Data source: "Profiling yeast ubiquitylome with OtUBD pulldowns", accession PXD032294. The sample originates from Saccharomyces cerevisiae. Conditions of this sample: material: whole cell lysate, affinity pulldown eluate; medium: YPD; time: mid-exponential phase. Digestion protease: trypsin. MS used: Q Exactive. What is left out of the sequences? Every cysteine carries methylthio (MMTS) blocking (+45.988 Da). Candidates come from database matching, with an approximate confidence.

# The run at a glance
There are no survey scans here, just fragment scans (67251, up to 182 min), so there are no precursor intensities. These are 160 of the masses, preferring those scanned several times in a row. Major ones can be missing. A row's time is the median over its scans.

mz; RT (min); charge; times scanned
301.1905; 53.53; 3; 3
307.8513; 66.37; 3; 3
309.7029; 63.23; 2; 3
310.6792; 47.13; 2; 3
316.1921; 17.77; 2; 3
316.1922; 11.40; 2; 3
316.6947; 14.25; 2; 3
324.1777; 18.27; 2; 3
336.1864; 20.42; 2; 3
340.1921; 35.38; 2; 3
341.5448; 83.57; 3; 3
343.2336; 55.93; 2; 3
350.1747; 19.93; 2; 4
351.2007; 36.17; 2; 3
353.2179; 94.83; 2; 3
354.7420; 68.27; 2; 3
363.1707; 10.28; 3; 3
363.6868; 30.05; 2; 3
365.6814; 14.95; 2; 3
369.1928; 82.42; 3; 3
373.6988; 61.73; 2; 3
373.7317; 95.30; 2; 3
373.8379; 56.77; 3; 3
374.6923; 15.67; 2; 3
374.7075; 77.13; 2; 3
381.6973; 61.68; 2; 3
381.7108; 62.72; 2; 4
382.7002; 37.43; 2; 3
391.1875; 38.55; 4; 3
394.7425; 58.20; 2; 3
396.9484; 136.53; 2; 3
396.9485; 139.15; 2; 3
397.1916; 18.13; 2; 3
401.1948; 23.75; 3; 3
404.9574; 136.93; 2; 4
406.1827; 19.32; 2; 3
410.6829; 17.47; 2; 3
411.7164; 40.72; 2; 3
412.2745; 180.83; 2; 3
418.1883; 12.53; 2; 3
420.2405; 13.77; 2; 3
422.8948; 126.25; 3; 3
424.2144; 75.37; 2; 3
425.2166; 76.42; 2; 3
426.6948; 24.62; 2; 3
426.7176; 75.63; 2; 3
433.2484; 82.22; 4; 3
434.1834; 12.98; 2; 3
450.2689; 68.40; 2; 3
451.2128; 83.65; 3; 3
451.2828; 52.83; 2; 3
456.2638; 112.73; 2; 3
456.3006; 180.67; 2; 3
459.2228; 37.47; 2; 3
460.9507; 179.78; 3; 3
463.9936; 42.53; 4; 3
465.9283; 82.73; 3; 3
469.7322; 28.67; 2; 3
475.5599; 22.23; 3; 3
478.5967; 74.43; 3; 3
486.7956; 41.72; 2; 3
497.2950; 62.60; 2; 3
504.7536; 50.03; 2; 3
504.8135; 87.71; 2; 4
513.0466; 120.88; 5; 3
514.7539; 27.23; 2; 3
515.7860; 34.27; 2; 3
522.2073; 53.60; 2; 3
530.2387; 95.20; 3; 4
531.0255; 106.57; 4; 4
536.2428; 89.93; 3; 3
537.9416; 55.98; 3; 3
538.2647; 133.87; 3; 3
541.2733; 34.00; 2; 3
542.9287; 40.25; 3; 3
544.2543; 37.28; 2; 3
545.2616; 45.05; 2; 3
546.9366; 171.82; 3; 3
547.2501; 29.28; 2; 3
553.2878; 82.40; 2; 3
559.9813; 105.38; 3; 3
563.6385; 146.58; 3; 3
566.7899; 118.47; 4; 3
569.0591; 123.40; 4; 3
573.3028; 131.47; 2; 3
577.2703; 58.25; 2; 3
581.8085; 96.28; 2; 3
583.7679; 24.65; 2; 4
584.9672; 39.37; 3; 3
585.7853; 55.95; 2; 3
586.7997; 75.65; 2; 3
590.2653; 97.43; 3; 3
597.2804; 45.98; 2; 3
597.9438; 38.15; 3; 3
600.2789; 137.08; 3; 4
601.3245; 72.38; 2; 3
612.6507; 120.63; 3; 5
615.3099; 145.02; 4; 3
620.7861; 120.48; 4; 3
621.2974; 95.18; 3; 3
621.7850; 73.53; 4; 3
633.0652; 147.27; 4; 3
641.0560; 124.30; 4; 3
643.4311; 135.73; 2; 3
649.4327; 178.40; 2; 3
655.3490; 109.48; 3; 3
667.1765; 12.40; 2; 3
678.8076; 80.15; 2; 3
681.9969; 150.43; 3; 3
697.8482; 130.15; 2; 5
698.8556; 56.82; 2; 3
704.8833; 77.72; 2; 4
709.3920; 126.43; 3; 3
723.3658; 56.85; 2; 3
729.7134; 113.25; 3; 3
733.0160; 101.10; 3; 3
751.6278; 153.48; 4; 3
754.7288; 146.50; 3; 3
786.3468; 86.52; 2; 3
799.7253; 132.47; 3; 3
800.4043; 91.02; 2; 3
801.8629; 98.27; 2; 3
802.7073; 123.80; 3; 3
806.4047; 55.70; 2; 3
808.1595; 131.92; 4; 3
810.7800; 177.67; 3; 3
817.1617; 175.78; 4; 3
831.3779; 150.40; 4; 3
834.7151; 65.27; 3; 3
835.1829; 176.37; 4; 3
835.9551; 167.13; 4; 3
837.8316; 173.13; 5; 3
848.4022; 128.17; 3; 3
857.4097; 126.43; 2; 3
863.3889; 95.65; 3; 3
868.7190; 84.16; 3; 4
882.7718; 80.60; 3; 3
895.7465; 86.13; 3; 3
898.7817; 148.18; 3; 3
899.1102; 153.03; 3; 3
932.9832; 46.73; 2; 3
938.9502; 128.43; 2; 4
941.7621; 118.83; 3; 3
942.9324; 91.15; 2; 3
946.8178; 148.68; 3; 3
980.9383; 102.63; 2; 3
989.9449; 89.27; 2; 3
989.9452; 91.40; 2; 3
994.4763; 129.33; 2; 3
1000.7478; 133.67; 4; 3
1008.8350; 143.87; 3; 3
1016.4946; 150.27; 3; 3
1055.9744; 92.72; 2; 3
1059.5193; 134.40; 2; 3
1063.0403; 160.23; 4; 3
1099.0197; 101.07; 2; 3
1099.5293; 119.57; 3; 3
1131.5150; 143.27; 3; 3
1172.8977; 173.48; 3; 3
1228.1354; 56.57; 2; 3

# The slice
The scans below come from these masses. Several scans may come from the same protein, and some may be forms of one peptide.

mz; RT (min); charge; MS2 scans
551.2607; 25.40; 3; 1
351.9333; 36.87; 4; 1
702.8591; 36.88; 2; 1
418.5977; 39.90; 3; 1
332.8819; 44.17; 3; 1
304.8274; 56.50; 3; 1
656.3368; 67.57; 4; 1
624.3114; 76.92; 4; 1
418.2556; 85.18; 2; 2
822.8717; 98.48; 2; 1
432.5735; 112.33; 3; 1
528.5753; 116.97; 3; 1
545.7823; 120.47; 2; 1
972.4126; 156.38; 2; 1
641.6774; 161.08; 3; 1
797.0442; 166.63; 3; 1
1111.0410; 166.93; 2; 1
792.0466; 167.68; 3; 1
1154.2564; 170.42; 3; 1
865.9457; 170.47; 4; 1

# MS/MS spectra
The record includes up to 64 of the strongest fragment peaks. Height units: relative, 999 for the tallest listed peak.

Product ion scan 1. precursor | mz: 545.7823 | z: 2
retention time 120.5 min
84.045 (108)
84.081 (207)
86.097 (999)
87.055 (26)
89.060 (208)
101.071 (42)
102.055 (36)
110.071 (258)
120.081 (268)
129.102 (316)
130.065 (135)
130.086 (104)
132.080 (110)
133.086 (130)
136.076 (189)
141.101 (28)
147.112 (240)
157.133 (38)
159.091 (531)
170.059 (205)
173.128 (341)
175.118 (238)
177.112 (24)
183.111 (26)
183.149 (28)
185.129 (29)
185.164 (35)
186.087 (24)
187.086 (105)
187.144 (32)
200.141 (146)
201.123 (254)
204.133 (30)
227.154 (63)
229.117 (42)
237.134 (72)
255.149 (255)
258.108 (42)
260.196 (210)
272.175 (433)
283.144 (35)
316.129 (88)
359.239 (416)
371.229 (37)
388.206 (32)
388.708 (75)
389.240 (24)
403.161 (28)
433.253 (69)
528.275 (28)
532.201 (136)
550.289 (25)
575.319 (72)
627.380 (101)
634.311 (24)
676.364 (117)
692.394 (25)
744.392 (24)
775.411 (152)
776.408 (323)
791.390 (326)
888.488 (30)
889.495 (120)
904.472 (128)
Suggested sequence: WIDTWEIK
Match confidence: 0.99
Protein: Uncharacterized protein YLR287C (YLR287C, Q05881)
Assigned peaks: 147.112 is y1, 260.196 is y2, 389.240 is y3, 575.319 is y4, 676.364 is y5, 791.390 is y6, 904.472 is y7, 129.102 is y1-H2O, 130.086 is y1-NH3, 371.229 is y3-H2O, 272.175 is a2, 403.161 is internal DTW, 532.201 is internal DTWE, 84.045 is Imm-E-H2O, 84.081 is Imm-K-NH3, 86.097 is Imm-L/I, 102.055 is Imm-E, 159.091 is Imm-W

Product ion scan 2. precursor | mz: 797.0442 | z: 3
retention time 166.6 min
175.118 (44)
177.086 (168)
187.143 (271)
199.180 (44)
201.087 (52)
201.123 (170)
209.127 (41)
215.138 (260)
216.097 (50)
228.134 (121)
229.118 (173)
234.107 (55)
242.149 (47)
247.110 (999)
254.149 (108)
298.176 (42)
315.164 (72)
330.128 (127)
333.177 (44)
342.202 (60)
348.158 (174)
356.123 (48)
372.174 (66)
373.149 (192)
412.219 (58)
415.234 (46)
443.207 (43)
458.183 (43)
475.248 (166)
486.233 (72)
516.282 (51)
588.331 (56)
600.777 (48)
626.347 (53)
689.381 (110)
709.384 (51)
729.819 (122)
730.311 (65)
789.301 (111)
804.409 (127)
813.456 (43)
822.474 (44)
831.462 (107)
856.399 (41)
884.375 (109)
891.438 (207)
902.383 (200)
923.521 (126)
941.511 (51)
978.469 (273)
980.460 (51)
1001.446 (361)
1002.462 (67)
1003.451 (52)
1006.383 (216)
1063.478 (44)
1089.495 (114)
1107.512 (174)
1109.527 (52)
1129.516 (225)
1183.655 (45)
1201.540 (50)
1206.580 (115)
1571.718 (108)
Suggested sequence: M[+15.9949]MANHSTIVQAEELWADIVGSA
Match confidence: 0.55
Also possible: MM[+15.9949]ANHSTIVQAEELWADIVGSA [0.35]
The fragments leave the site open.
Protein: Anthranilate synthase component 1 (TRP2, P00899)
Assigned peaks, assuming the first: 177.086 is y2, 234.107 is y3, 333.177 is y4, 789.301 is b7, 902.383 is b8, 1001.446 is b9, 1129.516 is b10, 600.777 is b11(2+), 729.819 is b13(2+), 1571.718 is b14, 216.097 is y3-H2O, 315.164 is y4-H2O, 884.375 is b8-H2O, 330.128 is internal AEE, 372.174 is internal EEL, 373.149 is internal WAD, 486.233 is internal LWAD

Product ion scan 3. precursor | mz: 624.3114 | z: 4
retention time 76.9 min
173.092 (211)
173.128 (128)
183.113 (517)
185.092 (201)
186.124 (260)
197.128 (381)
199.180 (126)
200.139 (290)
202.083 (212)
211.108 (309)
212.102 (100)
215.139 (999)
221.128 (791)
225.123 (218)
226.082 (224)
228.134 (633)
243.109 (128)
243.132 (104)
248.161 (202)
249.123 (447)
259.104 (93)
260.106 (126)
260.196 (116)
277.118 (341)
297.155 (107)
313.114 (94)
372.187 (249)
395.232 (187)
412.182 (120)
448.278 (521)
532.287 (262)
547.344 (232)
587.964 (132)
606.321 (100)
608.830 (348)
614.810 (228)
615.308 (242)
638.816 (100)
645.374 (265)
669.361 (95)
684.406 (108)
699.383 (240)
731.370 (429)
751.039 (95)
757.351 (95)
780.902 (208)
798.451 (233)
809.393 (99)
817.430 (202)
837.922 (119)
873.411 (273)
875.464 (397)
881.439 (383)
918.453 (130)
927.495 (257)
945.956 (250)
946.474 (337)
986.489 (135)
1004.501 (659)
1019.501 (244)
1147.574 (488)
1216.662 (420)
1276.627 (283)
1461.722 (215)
Suggested sequence: LNQTFESNVGKEGYENHVSTLK
Match confidence: 0.99
Protein: Anthranilate synthase component 1 (TRP2, P00899)
Assigned peaks: 260.196 is y2, 448.278 is y4, 547.344 is y5, 684.406 is y6, 798.451 is y7, 927.495 is y8, 1147.574 is y10, 1276.627 is y11, 638.816 is y11(2+), 1461.722 is y13, 731.370 is y13(2+), 780.902 is y14(2+), 837.922 is y15(2+), 881.439 is y16(2+), 587.964 is y16(3+), 945.956 is y17(2+), 1019.501 is y18(2+), 228.134 is b2, 211.108 is b2-NH3, 200.139 is a2, 372.187 is internal GKEG

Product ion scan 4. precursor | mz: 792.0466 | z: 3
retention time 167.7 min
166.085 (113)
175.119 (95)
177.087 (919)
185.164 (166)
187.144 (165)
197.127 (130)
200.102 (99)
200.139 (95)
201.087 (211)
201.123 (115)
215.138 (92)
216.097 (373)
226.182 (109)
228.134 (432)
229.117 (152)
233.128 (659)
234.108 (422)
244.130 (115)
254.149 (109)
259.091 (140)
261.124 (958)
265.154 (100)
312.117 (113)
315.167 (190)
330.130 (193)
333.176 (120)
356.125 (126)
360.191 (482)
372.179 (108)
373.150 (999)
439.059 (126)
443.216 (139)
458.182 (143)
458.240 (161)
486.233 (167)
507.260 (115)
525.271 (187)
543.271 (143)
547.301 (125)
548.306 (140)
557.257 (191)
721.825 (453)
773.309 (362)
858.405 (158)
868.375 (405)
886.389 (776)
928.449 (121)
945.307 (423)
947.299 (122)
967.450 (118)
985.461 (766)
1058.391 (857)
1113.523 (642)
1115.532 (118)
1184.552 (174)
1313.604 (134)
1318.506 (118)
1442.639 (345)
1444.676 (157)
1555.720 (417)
Suggested sequence: MMANHSTIVQAEELWADIVGSA at M+1
Match confidence: 0.99
Protein: Anthranilate synthase component 1 (TRP2, P00899)
Assigned peaks: 177.087 is y2, 234.108 is y3, 333.176 is y4, 773.309 is b7, 886.389 is b8, 985.461 is b9, 1113.523 is b10, 557.257 is b10(2+), 1184.552 is b11, 1313.604 is b12, 1442.639 is b13, 721.825 is b13(2+), 1555.720 is b14, 216.097 is y3-H2O, 315.167 is y4-H2O, 543.271 is y6-H2O, 868.375 is b8-H2O, 967.450 is b9-H2O, 187.144 is internal TI-CO, 197.127 is internal TI-H2O, 200.102 is internal QA, 200.139 is internal VQ-CO, 201.087 is internal AE, 201.123 is internal DI-CO, 215.138 is internal TI, 228.134 is internal VQ, 229.117 is internal DI, 244.130 is internal VGS, 259.091 is internal EE, 312.117 is internal AEE-H2O, 330.130 is internal AEE, 372.179 is internal EEL, 373.150 is internal WAD, 443.216 is internal AEEL, 486.233 is internal LWAD

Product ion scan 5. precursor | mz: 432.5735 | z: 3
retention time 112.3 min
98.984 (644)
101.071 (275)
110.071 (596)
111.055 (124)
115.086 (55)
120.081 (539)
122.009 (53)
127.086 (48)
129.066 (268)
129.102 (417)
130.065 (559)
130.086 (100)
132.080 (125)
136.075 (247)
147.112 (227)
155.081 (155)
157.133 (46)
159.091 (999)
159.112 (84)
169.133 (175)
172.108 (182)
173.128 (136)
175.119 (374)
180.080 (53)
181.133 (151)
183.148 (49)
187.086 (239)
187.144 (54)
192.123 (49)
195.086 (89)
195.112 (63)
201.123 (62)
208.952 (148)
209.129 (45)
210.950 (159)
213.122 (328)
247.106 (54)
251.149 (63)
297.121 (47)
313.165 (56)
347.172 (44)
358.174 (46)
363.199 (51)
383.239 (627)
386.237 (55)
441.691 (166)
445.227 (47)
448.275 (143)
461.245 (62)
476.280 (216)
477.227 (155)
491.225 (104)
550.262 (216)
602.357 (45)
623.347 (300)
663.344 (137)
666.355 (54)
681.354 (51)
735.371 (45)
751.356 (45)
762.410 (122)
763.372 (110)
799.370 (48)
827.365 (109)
Suggested sequence: KGTVLCSLSLTK
Match confidence: 0.55
Protein: Probable thioesterase YBR096W (YBR096W, P38256), if the peptide is right
Assigned peaks: 147.112 is y1, 448.275 is y4, 386.237 is b4, 129.102 is y1-H2O, 130.086 is y1-NH3

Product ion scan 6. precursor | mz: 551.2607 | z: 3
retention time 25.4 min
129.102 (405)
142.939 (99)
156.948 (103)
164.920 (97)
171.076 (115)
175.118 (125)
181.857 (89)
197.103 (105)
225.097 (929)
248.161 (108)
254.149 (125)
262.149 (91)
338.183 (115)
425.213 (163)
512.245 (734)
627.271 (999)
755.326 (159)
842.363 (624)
Suggested sequence: SHIKDTQSQDSYSR
Match confidence: 0.99
Protein: DNA repair and recombination protein RDH54 (RDH54, P38086)
Assigned peaks: 175.118 is y1, 262.149 is y2, 425.213 is y3, 512.245 is y4, 627.271 is y5, 755.326 is y6, 842.363 is y7, 225.097 is b2, 338.183 is b3, 197.103 is a2

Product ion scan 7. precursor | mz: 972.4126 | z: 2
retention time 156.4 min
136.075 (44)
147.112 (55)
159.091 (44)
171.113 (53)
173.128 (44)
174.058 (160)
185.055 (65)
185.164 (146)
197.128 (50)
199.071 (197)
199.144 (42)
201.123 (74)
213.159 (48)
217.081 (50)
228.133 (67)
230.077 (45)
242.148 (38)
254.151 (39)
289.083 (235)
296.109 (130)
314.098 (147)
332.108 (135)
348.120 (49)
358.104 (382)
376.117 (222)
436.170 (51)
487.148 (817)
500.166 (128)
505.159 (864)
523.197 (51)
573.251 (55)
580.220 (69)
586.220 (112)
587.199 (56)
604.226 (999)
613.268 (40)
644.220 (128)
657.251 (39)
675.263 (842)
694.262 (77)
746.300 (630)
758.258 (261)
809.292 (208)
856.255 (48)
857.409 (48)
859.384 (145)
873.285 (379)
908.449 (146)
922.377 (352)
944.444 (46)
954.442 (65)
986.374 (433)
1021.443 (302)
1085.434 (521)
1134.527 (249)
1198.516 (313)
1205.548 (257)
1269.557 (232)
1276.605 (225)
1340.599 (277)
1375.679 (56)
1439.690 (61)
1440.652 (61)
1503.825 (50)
Suggested sequence: [+42.0106]-MDSEVAALVIDNGSGM[+15.9949]CK
Match confidence: 0.99
Protein: Actin (ACT1, P60010)
Assigned peaks: 147.112 is y1, 296.109 is y2, 500.166 is y4, 587.199 is y5, 644.220 is y6, 758.258 is y7, 873.285 is y8, 986.374 is y9, 1085.434 is y10, 1198.516 is y11, 1269.557 is y12, 1340.599 is y13, 174.058 is b1, 289.083 is b2, 376.117 is b3, 505.159 is b4, 604.226 is b5, 675.263 is b6, 746.300 is b7, 859.384 is b8, 436.170 is y4-CH4SO, 523.197 is y5-CH4SO, 580.220 is y6-CH4SO, 694.262 is y7-CH4SO, 809.292 is y8-CH4SO, 856.255 is y8-NH3, 922.377 is y9-CH4SO, 1021.443 is y10-CH4SO, 1134.527 is y11-CH4SO, 1276.605 is y13-CH4SO, 358.104 is b3-H2O, 487.148 is b4-H2O, 586.220 is b5-H2O, 657.251 is b6-H2O, 348.120 is a3, 171.113 is internal VA, 185.164 is internal LV-CO, 199.071 is internal SE-H2O, 213.159 is internal LV, 217.081 is internal SE, 230.077 is internal DN, 242.148 is internal VAA, 314.098 is internal DSE-H2O, 332.108 is internal DSE

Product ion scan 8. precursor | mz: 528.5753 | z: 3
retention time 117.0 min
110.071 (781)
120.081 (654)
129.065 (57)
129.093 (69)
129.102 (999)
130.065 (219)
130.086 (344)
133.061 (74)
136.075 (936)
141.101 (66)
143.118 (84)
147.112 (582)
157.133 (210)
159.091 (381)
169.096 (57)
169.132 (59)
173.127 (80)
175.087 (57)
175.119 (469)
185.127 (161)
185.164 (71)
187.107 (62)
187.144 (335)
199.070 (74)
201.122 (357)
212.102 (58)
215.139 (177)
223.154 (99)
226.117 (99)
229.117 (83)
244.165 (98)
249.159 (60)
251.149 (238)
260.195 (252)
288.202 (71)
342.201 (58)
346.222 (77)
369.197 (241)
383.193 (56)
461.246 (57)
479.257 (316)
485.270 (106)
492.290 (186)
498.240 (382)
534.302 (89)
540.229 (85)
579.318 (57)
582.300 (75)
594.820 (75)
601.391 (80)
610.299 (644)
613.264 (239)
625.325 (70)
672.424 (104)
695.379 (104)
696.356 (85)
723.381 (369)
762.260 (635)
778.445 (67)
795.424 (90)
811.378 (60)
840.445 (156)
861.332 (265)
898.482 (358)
Suggested sequence: HLIDMLVCDEGHR
Match confidence: 0.99
Protein: DNA repair and recombination protein RDH54 (RDH54, P38086)
Assigned peaks: 175.119 is y1, 369.197 is y3, 498.240 is y4, 613.264 is y5, 762.260 is y6, 861.332 is y7, 251.149 is b2, 479.257 is b4, 610.299 is b5, 723.381 is b6, 346.222 is b3-H2O, 461.246 is b4-H2O, 223.154 is a2, 582.300 is a5, 342.201 is internal LID, 110.071 is Imm-H

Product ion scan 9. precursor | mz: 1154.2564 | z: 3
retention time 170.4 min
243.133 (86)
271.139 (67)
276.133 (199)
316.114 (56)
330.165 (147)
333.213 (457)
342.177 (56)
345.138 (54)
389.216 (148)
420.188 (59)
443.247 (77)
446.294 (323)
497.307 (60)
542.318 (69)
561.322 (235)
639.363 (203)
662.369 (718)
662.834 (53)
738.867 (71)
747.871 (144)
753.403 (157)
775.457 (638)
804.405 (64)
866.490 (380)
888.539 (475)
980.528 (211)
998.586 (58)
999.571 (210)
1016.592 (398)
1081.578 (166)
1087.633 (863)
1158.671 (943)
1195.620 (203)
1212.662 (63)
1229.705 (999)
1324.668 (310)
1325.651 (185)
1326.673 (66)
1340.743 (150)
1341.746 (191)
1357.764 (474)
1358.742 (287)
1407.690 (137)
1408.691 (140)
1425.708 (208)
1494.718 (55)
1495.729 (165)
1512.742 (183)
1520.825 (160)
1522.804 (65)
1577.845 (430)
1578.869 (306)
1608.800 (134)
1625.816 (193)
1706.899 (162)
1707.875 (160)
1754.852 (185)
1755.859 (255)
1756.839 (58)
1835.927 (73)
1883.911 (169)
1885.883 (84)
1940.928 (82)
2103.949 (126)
Suggested sequence: FQIIHNINTNETSLEEGYQAAAQIITDIVSK
Match confidence: 0.99
Protein: Anthranilate synthase component 1 (TRP2, P00899)
Assigned peaks: 333.213 is y3, 446.294 is y4, 561.322 is y5, 662.369 is y6, 775.457 is y7, 888.539 is y8, 1016.592 is y9, 1087.633 is y10, 1158.671 is y11, 1229.705 is y12, 1357.764 is y13, 1520.825 is y14, 1577.845 is y15, 1706.899 is y16, 1835.927 is y17, 276.133 is b2, 389.216 is b3, 639.363 is b5, 753.403 is b6, 866.490 is b7, 980.528 is b8, 1081.578 is b9, 1195.620 is b10, 1324.668 is b11, 662.834 is b11(2+), 1425.708 is b12, 1512.742 is b13, 1625.816 is b14, 1754.852 is b15, 1883.911 is b16, 1940.928 is b17, 998.586 is y9-H2O, 999.571 is y9-NH3, 1340.743 is y13-NH3, 1407.690 is b12-H2O, 1408.691 is b12-NH3, 1494.718 is b13-H2O, 1495.729 is b13-NH3, 747.871 is b13-H2O(2+), 1608.800 is b14-NH3, 804.405 is b14-H2O(2+), 243.133 is internal LE, 271.139 is internal QAA, 316.114 is internal EEG, 330.165 is internal SLE, 342.177 is internal NIN, 345.138 is internal TNE, 420.188 is internal GYQA, 443.247 is internal IITD, 1341.746 is y13-NH3 13C, 1755.859 is b15 13C

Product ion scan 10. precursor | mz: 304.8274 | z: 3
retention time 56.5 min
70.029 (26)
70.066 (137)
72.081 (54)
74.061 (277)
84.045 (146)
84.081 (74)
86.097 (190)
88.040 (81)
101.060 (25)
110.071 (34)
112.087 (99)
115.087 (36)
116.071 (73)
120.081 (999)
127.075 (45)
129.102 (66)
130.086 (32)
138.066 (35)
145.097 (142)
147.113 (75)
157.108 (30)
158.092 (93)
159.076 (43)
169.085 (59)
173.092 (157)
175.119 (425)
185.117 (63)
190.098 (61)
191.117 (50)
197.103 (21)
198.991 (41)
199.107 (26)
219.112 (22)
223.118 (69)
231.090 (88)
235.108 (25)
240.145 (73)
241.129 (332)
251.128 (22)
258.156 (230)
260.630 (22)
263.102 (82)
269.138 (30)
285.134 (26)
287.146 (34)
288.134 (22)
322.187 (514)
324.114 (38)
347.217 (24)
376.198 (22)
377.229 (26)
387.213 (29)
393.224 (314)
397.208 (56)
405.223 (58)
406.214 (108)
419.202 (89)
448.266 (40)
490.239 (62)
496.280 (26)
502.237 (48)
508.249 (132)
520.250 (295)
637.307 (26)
Suggested sequence: TRFDAFR
Match confidence: 0.99
Protein: Anthranilate synthase component 1 (TRP2, P00899)
Assigned peaks: 175.119 is y1, 322.187 is y2, 393.224 is y3, 508.249 is y4, 219.112 is y5(3+), 406.214 is y6(2+), 258.156 is b2, 405.223 is b3, 520.250 is b4, 260.630 is b4(2+), 157.108 is y1-H2O, 158.092 is y1-NH3, 376.198 is y3-NH3, 490.239 is y4-H2O, 637.307 is y5-H2O, 397.208 is y6-H2O(2+), 240.145 is b2-H2O, 241.129 is b2-NH3, 387.213 is b3-H2O, 502.237 is b4-H2O, 74.061 is a1, 377.229 is a3, 235.108 is internal FD-CO, 263.102 is internal FD, 419.202 is internal RFD, 88.040 is Imm-D, 112.087 is Imm-R-NH3, 120.081 is Imm-F

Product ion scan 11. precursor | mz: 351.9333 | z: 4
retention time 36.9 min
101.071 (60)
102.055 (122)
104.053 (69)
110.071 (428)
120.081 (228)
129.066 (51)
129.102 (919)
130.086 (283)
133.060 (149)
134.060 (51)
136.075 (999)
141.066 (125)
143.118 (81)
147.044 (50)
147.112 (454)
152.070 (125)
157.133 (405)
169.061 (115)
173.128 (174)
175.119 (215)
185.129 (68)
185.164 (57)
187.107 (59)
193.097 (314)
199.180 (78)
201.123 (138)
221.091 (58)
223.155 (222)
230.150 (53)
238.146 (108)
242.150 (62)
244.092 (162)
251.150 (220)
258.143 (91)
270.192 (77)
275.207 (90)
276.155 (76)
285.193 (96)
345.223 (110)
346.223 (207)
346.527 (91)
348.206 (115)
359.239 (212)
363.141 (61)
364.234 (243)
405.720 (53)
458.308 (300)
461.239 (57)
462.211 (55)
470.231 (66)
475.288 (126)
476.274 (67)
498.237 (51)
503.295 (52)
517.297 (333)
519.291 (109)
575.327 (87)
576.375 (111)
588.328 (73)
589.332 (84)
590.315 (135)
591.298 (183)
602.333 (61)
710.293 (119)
Suggested sequence: EGYENHVSTLKK
Match confidence: 0.90
Protein: Anthranilate synthase component 1 (TRP2, P00899)
Assigned peaks: 147.112 is y1, 275.207 is y2, 576.375 is y5, 129.102 is y1-H2O, 130.086 is y1-NH3, 519.291 is y9-H2O(2+), 169.061 is b2-H2O, 102.055 is a1, 110.071 is Imm-H, 136.075 is Imm-Y

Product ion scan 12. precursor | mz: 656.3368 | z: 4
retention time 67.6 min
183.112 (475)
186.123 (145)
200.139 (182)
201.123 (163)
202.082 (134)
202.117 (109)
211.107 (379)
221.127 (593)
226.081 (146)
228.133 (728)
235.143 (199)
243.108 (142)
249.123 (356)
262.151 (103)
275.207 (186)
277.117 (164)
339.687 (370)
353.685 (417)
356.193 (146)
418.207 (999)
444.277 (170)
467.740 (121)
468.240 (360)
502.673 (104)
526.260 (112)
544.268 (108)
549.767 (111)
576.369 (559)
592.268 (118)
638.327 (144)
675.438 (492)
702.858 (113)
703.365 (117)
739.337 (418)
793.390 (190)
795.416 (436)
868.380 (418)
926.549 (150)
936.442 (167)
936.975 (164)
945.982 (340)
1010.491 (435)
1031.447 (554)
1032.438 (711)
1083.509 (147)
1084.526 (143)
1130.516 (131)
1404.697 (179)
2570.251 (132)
Relative to scan 3, this peptide measures about 128.10 Da heavier. Shared peaks include scan 3's b2. Shifted by that mass, divided by the ion's charge: scan 3's y4 to 576.369 (y5 here), y5 to 675.438 (y6 here), y7 to 926.549 (y8 here), y11(2+) to 702.858 (y12(2+) here), y13(2+) to 795.416 (y14(2+) here).
Suggested sequence: LNQTFESNVGKEGYENHVSTLKK
Match confidence: 0.90
Protein: Anthranilate synthase component 1 (TRP2, P00899)
Assigned peaks: 275.207 is y2, 576.369 is y5, 675.438 is y6, 926.549 is y8, 638.327 is y11(2+), 702.858 is y12(2+), 795.416 is y14(2+), 228.133 is b2, 356.193 is b3, 936.975 is y17-NH3(2+), 211.107 is b2-NH3, 200.139 is a2, 703.365 is y12(2+) 13C

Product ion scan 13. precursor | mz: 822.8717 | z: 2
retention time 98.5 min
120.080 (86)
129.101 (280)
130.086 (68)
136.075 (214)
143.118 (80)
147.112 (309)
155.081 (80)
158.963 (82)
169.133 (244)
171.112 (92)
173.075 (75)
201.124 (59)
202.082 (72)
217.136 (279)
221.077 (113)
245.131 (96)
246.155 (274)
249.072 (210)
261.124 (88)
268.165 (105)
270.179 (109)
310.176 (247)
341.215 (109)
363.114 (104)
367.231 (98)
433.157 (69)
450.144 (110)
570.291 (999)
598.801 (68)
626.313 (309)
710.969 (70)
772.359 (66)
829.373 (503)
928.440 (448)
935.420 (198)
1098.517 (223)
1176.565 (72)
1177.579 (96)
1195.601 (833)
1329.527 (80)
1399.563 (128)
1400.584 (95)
Suggested sequence: VCNSPGLVGSDPYYK
Match confidence: 0.99
Protein: DNA repair and recombination protein RDH54 (RDH54, P38086)
Assigned peaks: 147.112 is y1, 310.176 is y2, 570.291 is y4, 772.359 is y6, 829.373 is y7, 928.440 is y8, 1195.601 is y11, 249.072 is b2, 363.114 is b3, 450.144 is b4, 129.101 is y1-H2O, 130.086 is y1-NH3, 1177.579 is y11-H2O, 221.077 is a2, 143.118 is internal GL-CO, 155.081 is internal PG, 171.112 is internal GL, 202.082 is internal NS, 261.124 is internal PY, 268.165 is internal PGL, 270.179 is internal GLV, 367.231 is internal PGLV, 136.075 is Imm-Y

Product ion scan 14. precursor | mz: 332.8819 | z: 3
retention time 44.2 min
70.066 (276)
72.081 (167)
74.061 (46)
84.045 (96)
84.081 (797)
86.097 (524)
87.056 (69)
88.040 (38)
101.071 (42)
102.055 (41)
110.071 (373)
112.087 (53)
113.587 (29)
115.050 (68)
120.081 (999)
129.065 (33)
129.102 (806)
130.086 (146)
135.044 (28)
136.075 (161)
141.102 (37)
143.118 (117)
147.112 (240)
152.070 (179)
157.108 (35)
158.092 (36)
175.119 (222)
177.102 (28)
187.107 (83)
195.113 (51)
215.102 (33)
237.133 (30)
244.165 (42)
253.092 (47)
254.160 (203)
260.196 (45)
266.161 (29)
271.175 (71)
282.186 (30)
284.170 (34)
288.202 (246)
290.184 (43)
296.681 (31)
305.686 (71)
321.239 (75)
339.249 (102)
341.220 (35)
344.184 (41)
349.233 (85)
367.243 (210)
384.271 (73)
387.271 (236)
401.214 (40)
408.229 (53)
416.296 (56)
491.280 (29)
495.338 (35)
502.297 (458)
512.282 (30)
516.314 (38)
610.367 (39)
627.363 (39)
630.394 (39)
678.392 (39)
Suggested sequence: RPLKDVLR
Match confidence: 0.99
Protein: Anthranilate synthase component 1 (TRP2, P00899)
Assigned peaks: 175.119 is y1, 288.202 is y2, 387.271 is y3, 502.297 is y4, 630.394 is y5, 254.160 is b2, 367.243 is b3, 495.338 is b4, 610.367 is b5, 305.686 is b5(2+), 157.108 is y1-H2O, 158.092 is y1-NH3, 271.175 is y2-NH3, 237.133 is b2-NH3, 349.233 is b3-H2O, 296.681 is b5-H2O(2+), 339.249 is a3, 70.066 is Imm-P, 72.081 is Imm-V, 84.081 is Imm-K-NH3, 86.097 is Imm-L/I, 88.040 is Imm-D, 112.087 is Imm-R-NH3

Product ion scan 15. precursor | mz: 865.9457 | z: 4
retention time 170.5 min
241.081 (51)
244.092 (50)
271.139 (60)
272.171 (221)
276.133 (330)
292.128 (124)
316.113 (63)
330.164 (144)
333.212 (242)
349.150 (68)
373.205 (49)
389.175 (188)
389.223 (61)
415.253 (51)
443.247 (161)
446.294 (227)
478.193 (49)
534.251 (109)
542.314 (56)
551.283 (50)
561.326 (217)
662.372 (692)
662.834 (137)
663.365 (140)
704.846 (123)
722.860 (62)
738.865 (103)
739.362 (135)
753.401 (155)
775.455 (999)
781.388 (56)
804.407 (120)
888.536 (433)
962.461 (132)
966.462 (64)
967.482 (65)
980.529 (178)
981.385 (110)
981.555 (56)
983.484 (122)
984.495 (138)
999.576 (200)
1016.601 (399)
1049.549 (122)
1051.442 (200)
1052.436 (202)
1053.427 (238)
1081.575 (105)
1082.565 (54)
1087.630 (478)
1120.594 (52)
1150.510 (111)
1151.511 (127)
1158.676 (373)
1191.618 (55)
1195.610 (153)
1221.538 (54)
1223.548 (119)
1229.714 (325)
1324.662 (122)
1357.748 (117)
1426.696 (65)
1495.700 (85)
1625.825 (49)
Same neutral mass as scan 9, at another charge and at about the same time. Shared peaks include that scan's y6, y7, y8, y9, y10, y11, y12 and y13.
Suggested sequence: FQIIHNINTNETSLEEGYQAAAQIITDIVSK
Match confidence: 0.99
Protein: Anthranilate synthase component 1 (TRP2, P00899)
Assigned peaks: 333.212 is y3, 446.294 is y4, 561.326 is y5, 662.372 is y6, 775.455 is y7, 888.536 is y8, 1016.601 is y9, 1087.630 is y10, 1158.676 is y11, 1229.714 is y12, 1357.748 is y13, 276.133 is b2, 389.223 is b3, 753.401 is b6, 980.529 is b8, 1081.575 is b9, 1195.610 is b10, 1324.662 is b11, 662.834 is b11(2+), 1625.825 is b14, 999.576 is y9-NH3, 704.846 is b12-NH3(2+), 1495.700 is b13-NH3, 804.407 is b14-H2O(2+), 962.461 is b17-NH3(2+), 244.092 is internal NE, 271.139 is internal QAA, 292.128 is internal YQ, 316.113 is internal EEG, 330.164 is internal SLE, 349.150 is internal GYQ, 443.247 is internal IITD, 478.193 is internal EGYQ

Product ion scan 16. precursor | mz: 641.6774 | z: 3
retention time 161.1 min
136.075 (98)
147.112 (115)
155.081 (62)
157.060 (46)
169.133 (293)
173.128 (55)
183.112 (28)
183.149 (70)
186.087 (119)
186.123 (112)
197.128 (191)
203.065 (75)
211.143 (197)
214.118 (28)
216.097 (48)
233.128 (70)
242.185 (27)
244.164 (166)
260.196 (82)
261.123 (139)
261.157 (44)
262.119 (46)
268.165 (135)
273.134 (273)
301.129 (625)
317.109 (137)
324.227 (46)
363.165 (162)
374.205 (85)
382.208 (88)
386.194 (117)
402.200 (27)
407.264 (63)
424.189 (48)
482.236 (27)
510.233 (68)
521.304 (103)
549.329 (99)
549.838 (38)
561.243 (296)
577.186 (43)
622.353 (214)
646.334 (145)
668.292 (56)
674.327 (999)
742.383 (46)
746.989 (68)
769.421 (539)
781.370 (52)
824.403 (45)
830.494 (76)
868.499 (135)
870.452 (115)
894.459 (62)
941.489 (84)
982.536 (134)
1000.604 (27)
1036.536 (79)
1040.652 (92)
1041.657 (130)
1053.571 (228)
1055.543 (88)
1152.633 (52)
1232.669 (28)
Suggested sequence: HYPYIPVANVFTNFLK
Match confidence: 0.99
Protein: Probable thioesterase YBR096W (YBR096W, P38256)
Assigned peaks: 147.112 is y1, 260.196 is y2, 407.264 is y3, 521.304 is y4, 261.157 is y4(2+), 622.353 is y5, 769.421 is y6, 868.499 is y7, 982.536 is y8, 1053.571 is y9, 1152.633 is y10, 301.129 is b2, 561.243 is b4, 674.327 is b5, 386.194 is b6(2+), 870.452 is b7, 941.489 is b8, 242.185 is y2-H2O, 1036.536 is y9-NH3, 1232.669 is y11-NH3, 273.134 is a2, 646.334 is a5, 169.133 is internal PV-CO, 183.149 is internal IP-CO, 186.087 is internal AN, 186.123 is internal NV-CO, 197.128 is internal PV, 211.143 is internal IP, 214.118 is internal NV, 216.097 is internal TN, 233.128 is internal YP-CO, 261.123 is internal YP, 262.119 is internal NF, 268.165 is internal PVA, 363.165 is internal FTN, 374.205 is internal PYI, 382.208 is internal PVAN, 510.233 is internal FTNF, 136.075 is Imm-Y

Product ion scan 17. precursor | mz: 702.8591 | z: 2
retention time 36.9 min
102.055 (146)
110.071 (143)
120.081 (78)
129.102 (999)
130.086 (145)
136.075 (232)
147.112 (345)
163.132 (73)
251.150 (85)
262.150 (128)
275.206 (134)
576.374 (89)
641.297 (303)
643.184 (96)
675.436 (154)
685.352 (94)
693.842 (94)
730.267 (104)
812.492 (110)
The same neutral mass as scan 11, at another charge and at about the same time. Shared peaks include scan 11's y1, y2 and y5.
Suggested sequence: EGYENHVSTLKK
Match confidence: 0.90
Protein: Anthranilate synthase component 1 (TRP2, P00899)
Assigned peaks: 147.112 is y1, 275.206 is y2, 576.374 is y5, 675.436 is y6, 812.492 is y7, 730.267 is b6, 129.102 is y1-H2O, 130.086 is y1-NH3, 102.055 is a1, 693.842 is prec-H2O(2+), 110.071 is Imm-H, 136.075 is Imm-Y

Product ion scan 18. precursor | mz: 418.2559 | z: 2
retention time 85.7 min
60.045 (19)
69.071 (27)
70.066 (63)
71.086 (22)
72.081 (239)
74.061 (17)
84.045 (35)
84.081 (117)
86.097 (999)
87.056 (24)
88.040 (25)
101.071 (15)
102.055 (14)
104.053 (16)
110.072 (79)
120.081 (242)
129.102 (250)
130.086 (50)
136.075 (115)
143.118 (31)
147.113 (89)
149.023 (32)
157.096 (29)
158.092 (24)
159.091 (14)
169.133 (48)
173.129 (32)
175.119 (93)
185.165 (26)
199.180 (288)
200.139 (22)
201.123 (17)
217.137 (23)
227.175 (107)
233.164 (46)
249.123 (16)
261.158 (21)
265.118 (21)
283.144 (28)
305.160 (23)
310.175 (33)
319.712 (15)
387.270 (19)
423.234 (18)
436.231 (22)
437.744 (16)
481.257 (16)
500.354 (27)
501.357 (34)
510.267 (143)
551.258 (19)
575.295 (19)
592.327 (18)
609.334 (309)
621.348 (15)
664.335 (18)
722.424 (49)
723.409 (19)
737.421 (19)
Suggested sequence: LLVSTFR
Match confidence: 0.99
Protein: Uncharacterized protein YLR287C (YLR287C, Q05881)
Assigned peaks: 175.119 is y1, 423.234 is y3, 510.267 is y4, 609.334 is y5, 722.424 is y6, 227.175 is b2, 158.092 is y1-NH3, 305.160 is y2-NH3, 199.180 is a2, 249.123 is internal TF, 60.045 is Imm-S, 72.081 is Imm-V, 74.061 is Imm-T, 86.097 is Imm-L/I, 120.081 is Imm-F

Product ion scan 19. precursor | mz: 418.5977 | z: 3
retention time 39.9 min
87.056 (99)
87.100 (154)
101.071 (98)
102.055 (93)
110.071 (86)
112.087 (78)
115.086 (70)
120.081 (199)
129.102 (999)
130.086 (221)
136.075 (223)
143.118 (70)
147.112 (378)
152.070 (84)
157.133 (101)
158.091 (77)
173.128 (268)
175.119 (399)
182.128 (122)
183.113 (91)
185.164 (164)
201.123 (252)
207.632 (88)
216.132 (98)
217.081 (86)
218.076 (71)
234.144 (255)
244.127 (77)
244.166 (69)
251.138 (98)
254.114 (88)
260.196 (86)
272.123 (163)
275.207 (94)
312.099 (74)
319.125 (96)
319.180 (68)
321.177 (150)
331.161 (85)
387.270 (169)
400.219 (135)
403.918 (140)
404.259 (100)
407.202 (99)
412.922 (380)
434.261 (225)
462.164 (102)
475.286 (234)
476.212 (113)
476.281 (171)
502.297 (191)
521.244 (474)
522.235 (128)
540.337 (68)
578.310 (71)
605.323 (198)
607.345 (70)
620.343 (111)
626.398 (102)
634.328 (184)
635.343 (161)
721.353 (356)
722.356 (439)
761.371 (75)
Against scan 14, this peptide measures about 257.15 Da heavier. The peaks in common include that scan's y1, y3 and y4. Moved by the same mass, divided by the ion's charge: that scan's b5(2+) to 434.261 (b7(2+) here).
Suggested sequence: TRRPLKDVLR
Match confidence: 0.90
Protein: Anthranilate synthase component 1 (TRP2, P00899)
Assigned peaks: 175.119 is y1, 387.270 is y3, 502.297 is y4, 207.632 is b3(2+), 434.261 is b7(2+), 540.337 is b9(2+), 158.091 is y1-NH3, 475.286 is b8-NH3(2+), 412.922 is prec-NH3(3+), 112.087 is Imm-R-NH3

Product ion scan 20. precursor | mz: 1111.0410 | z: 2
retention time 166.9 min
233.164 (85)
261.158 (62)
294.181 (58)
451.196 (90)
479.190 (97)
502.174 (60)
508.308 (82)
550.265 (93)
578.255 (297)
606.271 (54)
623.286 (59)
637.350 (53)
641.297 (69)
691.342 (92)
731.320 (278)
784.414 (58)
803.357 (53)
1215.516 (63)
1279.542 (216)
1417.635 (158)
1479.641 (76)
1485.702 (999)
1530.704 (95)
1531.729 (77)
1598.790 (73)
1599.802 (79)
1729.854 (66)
Suggested sequence: FLGSSMLPSDSDSLFETLFK
Match confidence: 0.90
Protein: DNA repair and recombination protein RDH54 (RDH54, P38086)
Assigned peaks: 294.181 is y2, 508.308 is y4, 637.350 is y5, 784.414 is y6, 1485.702 is y13, 1598.790 is y14, 1729.854 is y15, 261.158 is b2, 623.286 is b6, 233.164 is a2, 502.174 is internal PSDSD, 1599.802 is y14 13C

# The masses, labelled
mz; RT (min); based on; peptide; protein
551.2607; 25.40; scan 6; SHIKDTQSQDSYSR; RDH54
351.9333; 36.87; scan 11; EGYENHVSTLKK; TRP2
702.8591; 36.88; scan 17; EGYENHVSTLKK; TRP2
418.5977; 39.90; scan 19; TRRPLKDVLR; TRP2
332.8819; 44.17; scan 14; RPLKDVLR; TRP2
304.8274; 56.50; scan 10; TRFDAFR; TRP2
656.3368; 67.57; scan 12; LNQTFESNVGKEGYENHVSTLKK; TRP2
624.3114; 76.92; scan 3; LNQTFESNVGKEGYENHVSTLK; TRP2
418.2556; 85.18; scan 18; LLVSTFR; YLR287C
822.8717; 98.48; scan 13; VCNSPGLVGSDPYYK; RDH54
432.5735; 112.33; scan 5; KGTVLCSLSLTK (uncertain); YBR096W, if the peptide is right
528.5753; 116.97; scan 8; HLIDMLVCDEGHR; RDH54
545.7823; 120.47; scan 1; WIDTWEIK; YLR287C
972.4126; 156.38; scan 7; [+42.0106]-MDSEVAALVIDNGSGM[+15.9949]CK; ACT1
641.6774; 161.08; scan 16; HYPYIPVANVFTNFLK; YBR096W
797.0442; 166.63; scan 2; M[+15.9949]MANHSTIVQAEELWADIVGSA (site uncertain); TRP2
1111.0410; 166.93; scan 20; FLGSSMLPSDSDSLFETLFK; RDH54
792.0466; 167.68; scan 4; MMANHSTIVQAEELWADIVGSA at M+1; TRP2
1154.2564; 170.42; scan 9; FQIIHNINTNETSLEEGYQAAAQIITDIVSK; TRP2
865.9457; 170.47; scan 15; FQIIHNINTNETSLEEGYQAAAQIITDIVSK; TRP2

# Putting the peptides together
- Scans 1 and 18: 2 peptides of Uncharacterized protein YLR287C (YLR287C, Q05881). These scans cover residues 255-261 and 343-350 of its 355 residues.
- Scans 2, 3, 4, 9, 10, 11, 12, 14, 15, 17 and 19: 8 peptides of Anthranilate synthase component 1 (TRP2, P00899). These scans cover residues 141-150, 172-202, 220-242, 394-400 and 486-507 of its 507 residues.
- Scans 6, 8, 13 and 20: 4 peptides of DNA repair and recombination protein RDH54 (RDH54, P38086). These scans cover residues 147-166, 464-476 and 631-659 of its 958 residues.